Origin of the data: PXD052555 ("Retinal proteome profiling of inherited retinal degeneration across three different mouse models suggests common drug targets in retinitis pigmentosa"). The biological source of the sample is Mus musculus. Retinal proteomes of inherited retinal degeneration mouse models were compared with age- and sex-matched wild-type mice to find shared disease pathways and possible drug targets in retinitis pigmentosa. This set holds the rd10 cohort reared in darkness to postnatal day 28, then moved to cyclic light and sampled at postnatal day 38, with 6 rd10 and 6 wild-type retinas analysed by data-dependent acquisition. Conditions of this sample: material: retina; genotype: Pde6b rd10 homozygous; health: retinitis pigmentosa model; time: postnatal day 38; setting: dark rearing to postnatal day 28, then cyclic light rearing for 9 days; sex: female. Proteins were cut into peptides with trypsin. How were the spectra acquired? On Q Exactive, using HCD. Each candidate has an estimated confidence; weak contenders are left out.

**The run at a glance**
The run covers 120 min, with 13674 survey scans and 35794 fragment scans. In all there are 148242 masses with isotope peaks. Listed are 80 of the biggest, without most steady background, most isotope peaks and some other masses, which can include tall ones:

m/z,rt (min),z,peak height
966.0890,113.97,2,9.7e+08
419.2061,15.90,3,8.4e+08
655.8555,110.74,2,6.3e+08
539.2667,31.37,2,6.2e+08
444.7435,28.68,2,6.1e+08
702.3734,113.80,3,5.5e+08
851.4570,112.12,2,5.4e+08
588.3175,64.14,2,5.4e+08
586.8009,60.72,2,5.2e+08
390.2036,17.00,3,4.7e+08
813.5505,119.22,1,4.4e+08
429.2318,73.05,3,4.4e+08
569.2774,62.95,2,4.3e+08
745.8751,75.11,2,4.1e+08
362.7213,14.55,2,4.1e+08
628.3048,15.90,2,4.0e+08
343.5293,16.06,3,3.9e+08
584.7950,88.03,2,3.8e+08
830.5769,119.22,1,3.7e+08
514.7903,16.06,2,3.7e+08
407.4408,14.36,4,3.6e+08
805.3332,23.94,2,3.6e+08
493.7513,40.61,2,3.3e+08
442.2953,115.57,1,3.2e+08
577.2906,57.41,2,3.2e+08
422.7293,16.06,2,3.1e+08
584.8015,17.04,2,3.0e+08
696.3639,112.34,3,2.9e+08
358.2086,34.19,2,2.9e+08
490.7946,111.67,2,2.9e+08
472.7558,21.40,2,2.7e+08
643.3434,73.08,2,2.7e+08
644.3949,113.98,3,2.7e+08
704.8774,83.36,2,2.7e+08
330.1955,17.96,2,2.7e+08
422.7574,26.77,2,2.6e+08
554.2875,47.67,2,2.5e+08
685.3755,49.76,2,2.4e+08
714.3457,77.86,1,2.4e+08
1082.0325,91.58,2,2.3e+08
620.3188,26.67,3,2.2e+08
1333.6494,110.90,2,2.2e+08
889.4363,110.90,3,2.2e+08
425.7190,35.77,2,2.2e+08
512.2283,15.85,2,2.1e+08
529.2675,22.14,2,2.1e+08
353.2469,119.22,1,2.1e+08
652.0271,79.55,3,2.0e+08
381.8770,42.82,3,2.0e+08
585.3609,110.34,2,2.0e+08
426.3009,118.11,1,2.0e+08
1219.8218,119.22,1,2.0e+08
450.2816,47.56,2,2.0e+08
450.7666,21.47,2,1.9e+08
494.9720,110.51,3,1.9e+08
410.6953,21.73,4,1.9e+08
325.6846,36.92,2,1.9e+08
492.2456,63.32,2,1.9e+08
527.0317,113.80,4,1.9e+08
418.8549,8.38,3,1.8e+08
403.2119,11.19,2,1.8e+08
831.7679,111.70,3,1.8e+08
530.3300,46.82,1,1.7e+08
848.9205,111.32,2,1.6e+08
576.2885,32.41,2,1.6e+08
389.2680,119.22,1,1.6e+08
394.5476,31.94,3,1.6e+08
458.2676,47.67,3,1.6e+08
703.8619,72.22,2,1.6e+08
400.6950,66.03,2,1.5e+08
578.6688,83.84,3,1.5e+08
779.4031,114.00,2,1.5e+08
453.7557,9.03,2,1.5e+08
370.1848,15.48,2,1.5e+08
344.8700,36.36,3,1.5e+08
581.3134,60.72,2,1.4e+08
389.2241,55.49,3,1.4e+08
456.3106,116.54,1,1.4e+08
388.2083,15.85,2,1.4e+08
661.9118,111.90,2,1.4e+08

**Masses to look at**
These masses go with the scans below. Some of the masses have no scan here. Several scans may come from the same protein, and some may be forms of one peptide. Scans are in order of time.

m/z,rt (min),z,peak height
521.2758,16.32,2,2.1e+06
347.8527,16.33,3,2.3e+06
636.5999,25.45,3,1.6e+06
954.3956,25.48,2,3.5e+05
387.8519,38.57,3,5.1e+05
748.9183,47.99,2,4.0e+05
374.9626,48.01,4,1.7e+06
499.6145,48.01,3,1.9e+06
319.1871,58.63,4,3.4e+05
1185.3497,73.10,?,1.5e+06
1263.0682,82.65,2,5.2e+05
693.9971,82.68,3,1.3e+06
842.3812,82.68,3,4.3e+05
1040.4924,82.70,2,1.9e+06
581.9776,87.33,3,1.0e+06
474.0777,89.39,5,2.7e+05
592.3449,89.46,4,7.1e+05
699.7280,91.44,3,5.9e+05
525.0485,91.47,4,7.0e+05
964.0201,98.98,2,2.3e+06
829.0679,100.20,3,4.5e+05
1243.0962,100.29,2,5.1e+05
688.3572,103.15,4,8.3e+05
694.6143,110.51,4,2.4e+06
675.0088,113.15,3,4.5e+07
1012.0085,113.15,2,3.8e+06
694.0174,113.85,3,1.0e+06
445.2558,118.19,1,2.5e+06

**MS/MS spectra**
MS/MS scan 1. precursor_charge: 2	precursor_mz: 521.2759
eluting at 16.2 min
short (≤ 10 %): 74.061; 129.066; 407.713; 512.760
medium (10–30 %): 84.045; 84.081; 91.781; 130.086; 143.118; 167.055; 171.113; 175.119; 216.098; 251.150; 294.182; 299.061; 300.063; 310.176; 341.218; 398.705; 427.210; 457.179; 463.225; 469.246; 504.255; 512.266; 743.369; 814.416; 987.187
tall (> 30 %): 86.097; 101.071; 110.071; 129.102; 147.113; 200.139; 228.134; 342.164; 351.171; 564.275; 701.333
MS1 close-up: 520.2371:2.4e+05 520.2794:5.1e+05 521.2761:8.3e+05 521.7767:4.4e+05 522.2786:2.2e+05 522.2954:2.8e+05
Peptide: NLIHTSNSR - 99%
Source protein: Basement membrane-specific heparan sulfate proteoglycan core protein (Hspg2, Q05793)
Ion assignments:
  175.119 y1
  463.225 y4
  564.275 y5
  701.333 y6
  351.171 y6²⁺
  814.416 y7
  407.713 y7²⁺
  228.134 b2
  341.218 b3
  342.164 y6-H2O²⁺
  398.705 y7-H2O²⁺
  200.139 a2
  512.266 p-H2O²⁺
  512.760 p-NH3²⁺
  251.150 internal-IH
  74.061 T immonium
  86.097 L/I immonium
  110.071 H immonium

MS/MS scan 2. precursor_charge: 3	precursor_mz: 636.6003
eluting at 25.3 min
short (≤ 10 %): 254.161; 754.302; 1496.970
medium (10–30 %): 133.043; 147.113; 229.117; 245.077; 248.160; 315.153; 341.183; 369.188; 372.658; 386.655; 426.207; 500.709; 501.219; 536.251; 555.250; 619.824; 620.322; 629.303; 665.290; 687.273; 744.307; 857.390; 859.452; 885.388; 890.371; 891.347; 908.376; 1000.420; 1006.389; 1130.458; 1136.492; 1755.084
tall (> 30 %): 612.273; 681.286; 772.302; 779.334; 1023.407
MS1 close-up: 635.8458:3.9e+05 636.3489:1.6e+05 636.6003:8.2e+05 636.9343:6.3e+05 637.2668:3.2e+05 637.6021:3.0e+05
Peptide: RPDGEGC[Carbamidomethyl]IDENEC[Carbamidomethyl]QTK - 99%
Source protein: Fibrillin-1 (Fbn1, Q61554)
Ion assignments:
  147.113 y1
  248.160 y2
  536.251 y4
  665.290 y5
  779.334 y6
  908.376 y7
  1023.407 y8
  1136.492 y9
  254.161 b2
  369.188 b3
  426.207 b4
  555.250 b5
  612.273 b6
  772.302 b7
  386.655 b7²⁺
  885.388 b8
  1000.420 b9
  500.709 b9²⁺
  890.371 y7-H2O
  891.347 y7-NH3
  744.307 a7
  857.390 a8
  229.117 internal-ID
  245.077 internal-DE
  133.043 C(cam) immonium

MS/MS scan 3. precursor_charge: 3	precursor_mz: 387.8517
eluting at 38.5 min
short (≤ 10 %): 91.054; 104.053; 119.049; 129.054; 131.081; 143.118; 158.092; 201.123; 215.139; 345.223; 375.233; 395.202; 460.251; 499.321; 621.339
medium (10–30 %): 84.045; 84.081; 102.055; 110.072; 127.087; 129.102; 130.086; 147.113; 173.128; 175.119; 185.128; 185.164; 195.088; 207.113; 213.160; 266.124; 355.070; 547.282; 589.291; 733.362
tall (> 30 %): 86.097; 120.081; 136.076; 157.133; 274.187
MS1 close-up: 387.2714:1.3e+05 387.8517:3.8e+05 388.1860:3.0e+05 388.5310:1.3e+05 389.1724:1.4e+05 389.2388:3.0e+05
Peptide: YAGHWTGDVR - 90%
Source protein: Lysosomal alpha-glucosidase (Gaa, P70699)
Ion assignments:
  175.119 y1
  274.187 y2
  547.282 y5
  733.362 y6
  158.092 y1-NH3
  207.113 a2
  266.124 internal-AGH
  110.072 H immonium
  136.076 Y immonium

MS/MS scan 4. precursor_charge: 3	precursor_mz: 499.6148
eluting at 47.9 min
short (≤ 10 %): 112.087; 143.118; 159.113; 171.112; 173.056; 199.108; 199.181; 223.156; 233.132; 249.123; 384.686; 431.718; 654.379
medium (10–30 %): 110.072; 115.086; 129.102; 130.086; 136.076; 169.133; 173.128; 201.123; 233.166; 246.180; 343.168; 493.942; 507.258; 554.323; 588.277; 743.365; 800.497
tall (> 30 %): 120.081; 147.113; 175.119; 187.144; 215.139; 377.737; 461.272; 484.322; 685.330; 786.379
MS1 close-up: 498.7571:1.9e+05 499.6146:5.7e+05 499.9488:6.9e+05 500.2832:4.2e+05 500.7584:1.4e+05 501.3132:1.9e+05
Peptide: DGSLRVDGGRPVLR - 90%
Source protein: Basement membrane-specific heparan sulfate proteoglycan core protein (Hspg2, Q05793)
Ion assignments:
  175.119 y1
  484.322 y4
  377.737 y7²⁺
  461.272 y13³⁺
  173.056 b2
  743.365 b7
  507.258 b10²⁺
  554.323 y10-NH3²⁺
  654.379 y12-NH3²⁺
  493.942 p-NH3³⁺
  112.087 R-NH3 immonium

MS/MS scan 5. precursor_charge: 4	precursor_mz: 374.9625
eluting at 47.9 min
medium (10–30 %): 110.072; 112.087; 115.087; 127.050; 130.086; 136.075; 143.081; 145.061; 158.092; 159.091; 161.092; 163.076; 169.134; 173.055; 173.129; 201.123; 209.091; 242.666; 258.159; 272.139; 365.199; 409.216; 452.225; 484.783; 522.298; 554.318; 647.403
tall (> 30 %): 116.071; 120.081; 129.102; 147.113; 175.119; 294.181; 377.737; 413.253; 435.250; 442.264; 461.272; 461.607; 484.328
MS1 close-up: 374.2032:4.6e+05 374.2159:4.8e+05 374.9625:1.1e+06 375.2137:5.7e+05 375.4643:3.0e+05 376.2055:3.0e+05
The same neutral mass as scan 4, in a different charge state and at about the same time. The peaks in common include scan 4's b2, y1, y4, y7²⁺ and y13³⁺.
Peptide: DGSLRVDGGRPVLR - 99%
Source protein: Basement membrane-specific heparan sulfate proteoglycan core protein (Hspg2, Q05793)
Ion assignments:
  175.119 y1
  484.328 y4
  242.666 y4²⁺
  377.737 y7²⁺
  435.250 y8²⁺
  484.783 y9²⁺
  413.253 y11³⁺
  442.264 y12³⁺
  461.272 y13³⁺
  173.055 b2
  158.092 y1-NH3
  554.318 y10-NH3²⁺
  145.061 a2
  173.129 internal-SL-CO
  201.123 internal-SL
  112.087 R-NH3 immonium
  461.607 y13³⁺ isotope

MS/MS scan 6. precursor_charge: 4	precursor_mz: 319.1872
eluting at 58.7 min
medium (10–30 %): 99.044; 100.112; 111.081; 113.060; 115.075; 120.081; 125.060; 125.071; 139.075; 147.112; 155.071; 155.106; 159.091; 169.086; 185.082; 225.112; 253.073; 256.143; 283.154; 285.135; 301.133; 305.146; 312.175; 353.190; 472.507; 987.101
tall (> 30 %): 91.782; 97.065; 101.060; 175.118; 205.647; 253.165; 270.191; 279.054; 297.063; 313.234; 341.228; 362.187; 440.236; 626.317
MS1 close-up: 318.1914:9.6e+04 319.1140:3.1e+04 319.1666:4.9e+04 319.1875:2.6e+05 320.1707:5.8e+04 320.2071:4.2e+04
Peptide: LRAPLPWQHR - 99%
Source protein: Basement membrane-specific heparan sulfate proteoglycan core protein (Hspg2, Q05793)
Ion assignments:
  175.118 y1
  312.175 y2
  440.236 y3
  626.317 y4
  362.187 y5²⁺
  270.191 b2
  341.228 b3
  305.146 y4-NH3²⁺
  253.165 b2-NH3
  313.234 a3
  159.091 W immonium

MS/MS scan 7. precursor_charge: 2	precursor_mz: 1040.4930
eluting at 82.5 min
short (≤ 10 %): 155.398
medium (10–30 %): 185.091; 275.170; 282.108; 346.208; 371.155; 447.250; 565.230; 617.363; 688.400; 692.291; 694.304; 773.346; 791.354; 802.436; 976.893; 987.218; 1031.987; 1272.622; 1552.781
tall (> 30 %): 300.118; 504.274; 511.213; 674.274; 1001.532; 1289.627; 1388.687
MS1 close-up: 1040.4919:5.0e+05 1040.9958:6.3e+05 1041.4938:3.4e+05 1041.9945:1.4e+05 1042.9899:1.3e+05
Peptide: PSDAGTYVC[Carbamidomethyl]QAQNALGTAQK - 99%
Source protein: Basement membrane-specific heparan sulfate proteoglycan core protein (Hspg2, Q05793)
Ion assignments:
  275.170 y2
  346.208 y3
  447.250 y4
  504.274 y5
  617.363 y6
  688.400 y7
  802.436 y8
  1001.532 y10
  1289.627 y12
  1388.687 y13
  185.091 b2
  300.118 b3
  371.155 b4
  692.291 b7
  791.354 b8
  282.108 b3-H2O
  511.213 b6-H2O
  674.274 b7-H2O
  773.346 b8-H2O
  1031.987 p-NH3²⁺

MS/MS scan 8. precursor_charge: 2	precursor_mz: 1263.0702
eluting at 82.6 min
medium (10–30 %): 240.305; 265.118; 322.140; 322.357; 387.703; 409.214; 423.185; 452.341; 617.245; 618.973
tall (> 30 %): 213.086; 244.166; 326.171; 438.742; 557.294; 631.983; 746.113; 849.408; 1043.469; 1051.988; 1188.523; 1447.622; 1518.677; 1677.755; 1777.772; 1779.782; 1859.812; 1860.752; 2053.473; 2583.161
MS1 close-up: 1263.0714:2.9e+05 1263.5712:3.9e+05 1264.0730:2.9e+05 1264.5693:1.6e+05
Peptide: TGYTPDITGTAC[Carbamidomethyl]VDLNEC[Carbamidomethyl]NQAPK - 90%
Source protein: Fibrillin-1 (Fbn1, Q61554)
Ion assignments:
  244.166 y2
  557.294 y5
  1188.523 y10
  1447.622 y12
  1518.677 y13
  1777.772 y16
  1051.988 y19²⁺
  322.140 b3
  423.185 b4
  849.408 b8
  1043.469 y19-NH3²⁺
  617.245 b6-H2O
  213.086 internal-PD
  265.118 internal-YT
  326.171 internal-PDI

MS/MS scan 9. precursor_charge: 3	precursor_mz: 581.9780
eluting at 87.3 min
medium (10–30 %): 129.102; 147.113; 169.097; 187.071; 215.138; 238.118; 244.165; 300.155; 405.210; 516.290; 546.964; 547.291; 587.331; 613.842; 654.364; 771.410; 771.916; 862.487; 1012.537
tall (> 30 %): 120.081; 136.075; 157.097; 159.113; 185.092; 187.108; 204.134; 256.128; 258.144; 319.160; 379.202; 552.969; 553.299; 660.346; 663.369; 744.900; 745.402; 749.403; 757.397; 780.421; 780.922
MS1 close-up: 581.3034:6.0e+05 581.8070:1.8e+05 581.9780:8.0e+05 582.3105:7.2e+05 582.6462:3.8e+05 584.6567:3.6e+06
Peptide: SPAYTLVWTRLHN[Deamidated]GK - 99%
Source protein: Basement membrane-specific heparan sulfate proteoglycan core protein (Hspg2, Q05793)
Ion assignments:
  147.113 y1
  204.134 y2
  319.160 y3
  1012.537 y8
  663.369 y11²⁺
  744.900 y12²⁺
  780.421 y13²⁺
  552.969 y14³⁺
  185.092 b2
  256.128 b3
  129.102 y1-H2O
  187.108 y2-NH3
  654.364 y11-H2O²⁺
  771.410 y13-H2O²⁺
  238.118 b3-H2O
  157.097 a2
  169.097 internal-PA
  215.138 internal-TL
  136.075 Y immonium
  553.299 y14³⁺ isotope
  745.402 y12²⁺ isotope
  771.916 y13-H2O²⁺ isotope
  780.922 y13²⁺ isotope

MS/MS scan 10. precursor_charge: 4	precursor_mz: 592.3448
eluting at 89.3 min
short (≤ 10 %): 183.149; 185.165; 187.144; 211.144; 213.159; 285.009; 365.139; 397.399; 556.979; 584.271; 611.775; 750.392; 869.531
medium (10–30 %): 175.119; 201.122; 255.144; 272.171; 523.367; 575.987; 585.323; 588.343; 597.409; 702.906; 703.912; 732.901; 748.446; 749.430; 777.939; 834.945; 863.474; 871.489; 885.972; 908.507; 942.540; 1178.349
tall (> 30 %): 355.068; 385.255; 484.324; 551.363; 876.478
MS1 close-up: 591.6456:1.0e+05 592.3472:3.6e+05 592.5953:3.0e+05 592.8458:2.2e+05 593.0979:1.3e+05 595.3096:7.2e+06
Peptide: LRAPLPWQHRIEGNTLVIPR - 99%
Source protein: Basement membrane-specific heparan sulfate proteoglycan core protein (Hspg2, Q05793)
Ion assignments:
  175.119 y1
  272.171 y2
  385.255 y3
  484.324 y4
  597.409 y5
  869.531 y8
  702.906 y12²⁺
  908.507 y15²⁺
  551.363 b5
  749.430 b12²⁺
  777.939 b13²⁺
  834.945 b14²⁺
  556.979 b14³⁺
  255.144 y2-NH3
  876.478 b15-H2O²⁺
  183.149 internal-PL-CO
  185.165 internal-LV-CO
  211.144 internal-PL
  213.159 internal-LV

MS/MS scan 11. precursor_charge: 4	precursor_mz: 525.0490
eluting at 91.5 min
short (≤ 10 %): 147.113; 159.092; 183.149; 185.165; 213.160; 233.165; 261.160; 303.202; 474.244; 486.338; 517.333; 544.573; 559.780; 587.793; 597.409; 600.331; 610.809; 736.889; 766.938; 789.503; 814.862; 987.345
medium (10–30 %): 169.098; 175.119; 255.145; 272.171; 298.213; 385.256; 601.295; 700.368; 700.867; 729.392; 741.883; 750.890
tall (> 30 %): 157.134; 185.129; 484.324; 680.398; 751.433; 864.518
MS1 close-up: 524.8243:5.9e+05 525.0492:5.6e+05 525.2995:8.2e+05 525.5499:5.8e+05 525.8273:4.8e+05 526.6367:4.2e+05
Against scan 10, this peptide measures about 269.18 Da lighter. Shared peaks include that scan's y1, y2, y3, y4 and y5. Moved by the same mass, divided by the ion's charge: that scan's b14²⁺ to 700.368 (b12²⁺ here).
Peptide: APLPWQHRIEGNTLVIPR - 90%
Source protein: Basement membrane-specific heparan sulfate proteoglycan core protein (Hspg2, Q05793)
Ion assignments:
  175.119 y1
  272.171 y2
  385.256 y3
  484.324 y4
  597.409 y5
  766.938 y13²⁺
  169.098 b2
  700.368 b12²⁺
  750.890 b13²⁺
  255.145 y2-NH3
  741.883 b13-H2O²⁺
  159.092 W immonium
  700.867 b12²⁺ isotope

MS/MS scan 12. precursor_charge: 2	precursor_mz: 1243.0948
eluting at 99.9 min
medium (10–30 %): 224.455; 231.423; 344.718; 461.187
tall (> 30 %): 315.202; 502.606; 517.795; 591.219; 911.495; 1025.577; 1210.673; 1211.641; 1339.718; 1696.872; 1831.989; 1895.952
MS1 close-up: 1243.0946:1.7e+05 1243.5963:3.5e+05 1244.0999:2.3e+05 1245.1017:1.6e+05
Peptide: C[Carbamidomethyl]SATGNPTPM[Oxidation]LEWIGGPSGQLPAK - 90%
Source protein: Basement membrane-specific heparan sulfate proteoglycan core protein (Hspg2, Q05793)
Ion assignments:
  315.202 y3
  911.495 y10
  1210.673 y12
  1339.718 y13
  1696.872 y16
  591.219 b6

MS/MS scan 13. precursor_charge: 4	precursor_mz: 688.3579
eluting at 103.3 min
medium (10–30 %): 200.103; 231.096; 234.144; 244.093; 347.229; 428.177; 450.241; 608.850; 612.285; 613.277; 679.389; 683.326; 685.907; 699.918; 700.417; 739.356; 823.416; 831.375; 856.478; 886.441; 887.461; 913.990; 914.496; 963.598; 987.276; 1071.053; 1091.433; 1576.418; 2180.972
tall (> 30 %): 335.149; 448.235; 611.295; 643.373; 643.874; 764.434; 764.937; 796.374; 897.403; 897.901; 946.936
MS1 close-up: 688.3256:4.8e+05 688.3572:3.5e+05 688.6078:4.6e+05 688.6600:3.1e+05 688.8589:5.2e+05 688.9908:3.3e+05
Peptide: AQIHN[Deamidated]GILRLPAIEPSDQGQYLC[Carbamidomethyl]R - 85%; alternatively anything else - 15%
Source protein: Basement membrane-specific heparan sulfate proteoglycan core protein (Hspg2, Q05793)
Ion assignments:
  335.149 y2
  448.235 y3
  611.295 y4
  739.356 y5
  796.374 y6
  200.103 b2
  450.241 b4
  643.373 b12²⁺
  699.918 b13²⁺
  764.434 b14²⁺
  856.478 b16²⁺
  913.990 b17²⁺
  244.093 internal-DQ
  428.177 internal-PSDQ
  643.874 b12²⁺ isotope
  700.417 b13²⁺ isotope
  764.937 b14²⁺ isotope
  914.496 b17²⁺ isotope

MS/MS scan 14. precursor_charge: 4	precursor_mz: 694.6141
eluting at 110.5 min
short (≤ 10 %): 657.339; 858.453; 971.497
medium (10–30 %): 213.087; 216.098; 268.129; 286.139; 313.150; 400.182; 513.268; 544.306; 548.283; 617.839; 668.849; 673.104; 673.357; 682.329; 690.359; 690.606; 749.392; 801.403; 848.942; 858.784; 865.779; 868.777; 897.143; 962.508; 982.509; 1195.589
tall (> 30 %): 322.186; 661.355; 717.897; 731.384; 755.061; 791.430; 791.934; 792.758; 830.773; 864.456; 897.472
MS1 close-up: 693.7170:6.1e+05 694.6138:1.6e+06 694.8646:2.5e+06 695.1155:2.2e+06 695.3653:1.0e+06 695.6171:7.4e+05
Peptide: SPTNLANRQPDFISFGLVGGRPEFR - 99%
Source protein: Basement membrane-specific heparan sulfate proteoglycan core protein (Hspg2, Q05793)
Ion assignments:
  322.186 y2
  548.283 y4
  544.306 y10²⁺
  617.839 y11²⁺
  661.355 y12²⁺
  717.897 y13²⁺
  791.430 y14²⁺
  848.942 y15²⁺
  897.472 y16²⁺
  731.384 y19³⁺
  755.061 y20³⁺
  792.758 y21³⁺
  830.773 y22³⁺
  864.456 y23³⁺
  286.139 b3
  400.182 b4
  513.268 b5
  982.509 b9
  801.403 y7-NH3
  268.129 b3-H2O
  690.359 p-NH3⁴⁺
  213.087 internal-PD
  216.098 internal-TN
  313.150 internal-PTN
  690.606 p-NH3⁴⁺ isotope
  791.934 y14²⁺ isotope

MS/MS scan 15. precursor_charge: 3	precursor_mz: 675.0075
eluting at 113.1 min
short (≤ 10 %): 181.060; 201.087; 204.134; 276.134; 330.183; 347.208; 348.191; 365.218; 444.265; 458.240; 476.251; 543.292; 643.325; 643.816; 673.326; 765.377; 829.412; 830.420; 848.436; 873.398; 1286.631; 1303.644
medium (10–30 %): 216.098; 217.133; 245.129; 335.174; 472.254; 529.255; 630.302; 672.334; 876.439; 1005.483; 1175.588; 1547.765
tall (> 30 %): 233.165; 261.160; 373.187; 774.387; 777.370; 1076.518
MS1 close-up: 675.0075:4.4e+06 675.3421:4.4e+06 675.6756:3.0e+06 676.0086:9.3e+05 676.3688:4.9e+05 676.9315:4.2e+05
Peptide: FLSQPFQVAEVFTGHMGK - 99%
Source protein: ATP synthase F(1) complex catalytic subunit beta, mitochondrial (Atp5f1b, P56480)
Ion assignments:
  204.134 y2
  335.174 y3
  529.255 y5
  630.302 y6
  777.370 y7
  876.439 y8
  1005.483 y9
  1076.518 y10
  1175.588 y11
  1303.644 y12
  1547.765 y14
  774.387 y14²⁺
  261.160 b2
  348.191 b3
  476.251 b4
  848.436 b7
  643.325 y12-H2O²⁺
  643.816 y12-NH3²⁺
  765.377 y14-H2O²⁺
  829.412 y15-H2O²⁺
  330.183 b3-H2O
  458.240 b4-H2O
  830.420 b7-H2O
  233.165 a2
  201.087 internal-AE
  216.098 internal-SQ
  217.133 internal-PF-CO
  245.129 internal-PF
  276.134 internal-FQ
  373.187 internal-QPF
  472.254 internal-PFQV
  543.292 internal-PFQVA
  672.334 internal-PFQVAE

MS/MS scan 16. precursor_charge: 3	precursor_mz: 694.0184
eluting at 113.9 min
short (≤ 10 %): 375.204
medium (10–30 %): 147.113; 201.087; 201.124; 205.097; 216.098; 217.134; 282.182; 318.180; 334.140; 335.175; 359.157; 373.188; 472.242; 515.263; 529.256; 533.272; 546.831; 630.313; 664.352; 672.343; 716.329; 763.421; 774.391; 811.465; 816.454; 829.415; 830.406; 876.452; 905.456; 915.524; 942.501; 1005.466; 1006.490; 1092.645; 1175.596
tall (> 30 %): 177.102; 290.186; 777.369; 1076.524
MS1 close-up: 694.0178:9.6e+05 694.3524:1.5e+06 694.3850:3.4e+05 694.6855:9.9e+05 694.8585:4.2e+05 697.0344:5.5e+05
Relative to scan 15, the neutral mass is about 57.03 Da heavier. Shared peaks include that scan's y3, y5, y7, y8, y9, y10, y11 and y14²⁺. Moved by the same mass: that scan's b4 to 533.272, b7 to 905.456.
Peptide: [Carbamidomethyl]-FLSQPFQVAEVFTGHMGK - 90%
Source protein: ATP synthase F(1) complex catalytic subunit beta, mitochondrial (Atp5f1b, P56480)
Ion assignments:
  147.113 y1
  335.175 y3
  472.242 y4
  529.256 y5
  777.369 y7
  876.452 y8
  1005.466 y9
  1076.524 y10
  1175.596 y11
  774.391 y14²⁺
  205.097 b1
  318.180 b2
  533.272 b4
  630.313 b5
  905.456 b7
  829.415 y15-H2O²⁺
  515.263 b4-H2O
  177.102 a1
  290.186 a2
  201.087 internal-AE
  201.124 internal-LS
  216.098 internal-SQ
  373.188 internal-QPF
  375.204 internal-FQV

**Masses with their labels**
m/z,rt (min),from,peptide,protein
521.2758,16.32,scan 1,NLIHTSNSR,Hspg2
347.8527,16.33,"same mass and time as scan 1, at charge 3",NLIHTSNSR,Hspg2
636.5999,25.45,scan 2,RPDGEGC[Carbamidomethyl]IDENEC[Carbamidomethyl]QTK,Fbn1
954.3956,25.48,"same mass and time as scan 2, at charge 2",RPDGEGC[Carbamidomethyl]IDENEC[Carbamidomethyl]QTK,Fbn1
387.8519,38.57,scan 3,YAGHWTGDVR,Gaa
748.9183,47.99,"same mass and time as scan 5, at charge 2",DGSLRVDGGRPVLR,Hspg2
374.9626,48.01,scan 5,DGSLRVDGGRPVLR,Hspg2
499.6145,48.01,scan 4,DGSLRVDGGRPVLR,Hspg2
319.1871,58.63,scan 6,LRAPLPWQHR,Hspg2
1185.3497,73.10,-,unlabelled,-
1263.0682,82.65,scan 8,TGYTPDITGTAC[Carbamidomethyl]VDLNEC[Carbamidomethyl]NQAPK,Fbn1
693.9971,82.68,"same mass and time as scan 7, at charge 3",PSDAGTYVC[Carbamidomethyl]QAQNALGTAQK,Hspg2
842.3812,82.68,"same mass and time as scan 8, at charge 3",TGYTPDITGTAC[Carbamidomethyl]VDLNEC[Carbamidomethyl]NQAPK,Fbn1
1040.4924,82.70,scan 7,PSDAGTYVC[Carbamidomethyl]QAQNALGTAQK,Hspg2
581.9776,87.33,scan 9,SPAYTLVWTRLHN[Deamidated]GK,Hspg2
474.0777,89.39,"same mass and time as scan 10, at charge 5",LRAPLPWQHRIEGNTLVIPR,Hspg2
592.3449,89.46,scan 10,LRAPLPWQHRIEGNTLVIPR,Hspg2
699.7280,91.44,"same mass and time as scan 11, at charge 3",APLPWQHRIEGNTLVIPR,Hspg2
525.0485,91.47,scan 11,APLPWQHRIEGNTLVIPR,Hspg2
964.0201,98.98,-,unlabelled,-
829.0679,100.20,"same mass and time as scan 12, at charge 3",C[Carbamidomethyl]SATGNPTPM[Oxidation]LEWIGGPSGQLPAK,Hspg2
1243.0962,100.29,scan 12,C[Carbamidomethyl]SATGNPTPM[Oxidation]LEWIGGPSGQLPAK,Hspg2
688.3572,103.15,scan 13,AQIHN[Deamidated]GILRLPAIEPSDQGQYLC[Carbamidomethyl]R,Hspg2
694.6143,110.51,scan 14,SPTNLANRQPDFISFGLVGGRPEFR,Hspg2
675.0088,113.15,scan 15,FLSQPFQVAEVFTGHMGK,Atp5f1b
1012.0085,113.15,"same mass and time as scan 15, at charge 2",FLSQPFQVAEVFTGHMGK,Atp5f1b
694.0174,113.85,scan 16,[Carbamidomethyl]-FLSQPFQVAEVFTGHMGK,Atp5f1b
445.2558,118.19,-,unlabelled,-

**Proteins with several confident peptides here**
- Scans 1, 4, 5, 6, 7, 9, 10, 11, 12, 13 and 14: 10 peptides of Basement membrane-specific heparan sulfate proteoglycan core protein (Hspg2, Q05793). These scans cover residues 1749-1757, 1798-1812, 1886-1933, 2498-2517, 2569-2588, 3030-3054 and 3341-3354 of its 3707 residues.
- Scans 2 and 8: 2 peptides of Fibrillin-1 (Fbn1, Q61554). These scans cover residues 2285-2300 and 2433-2455 of its 2873 residues.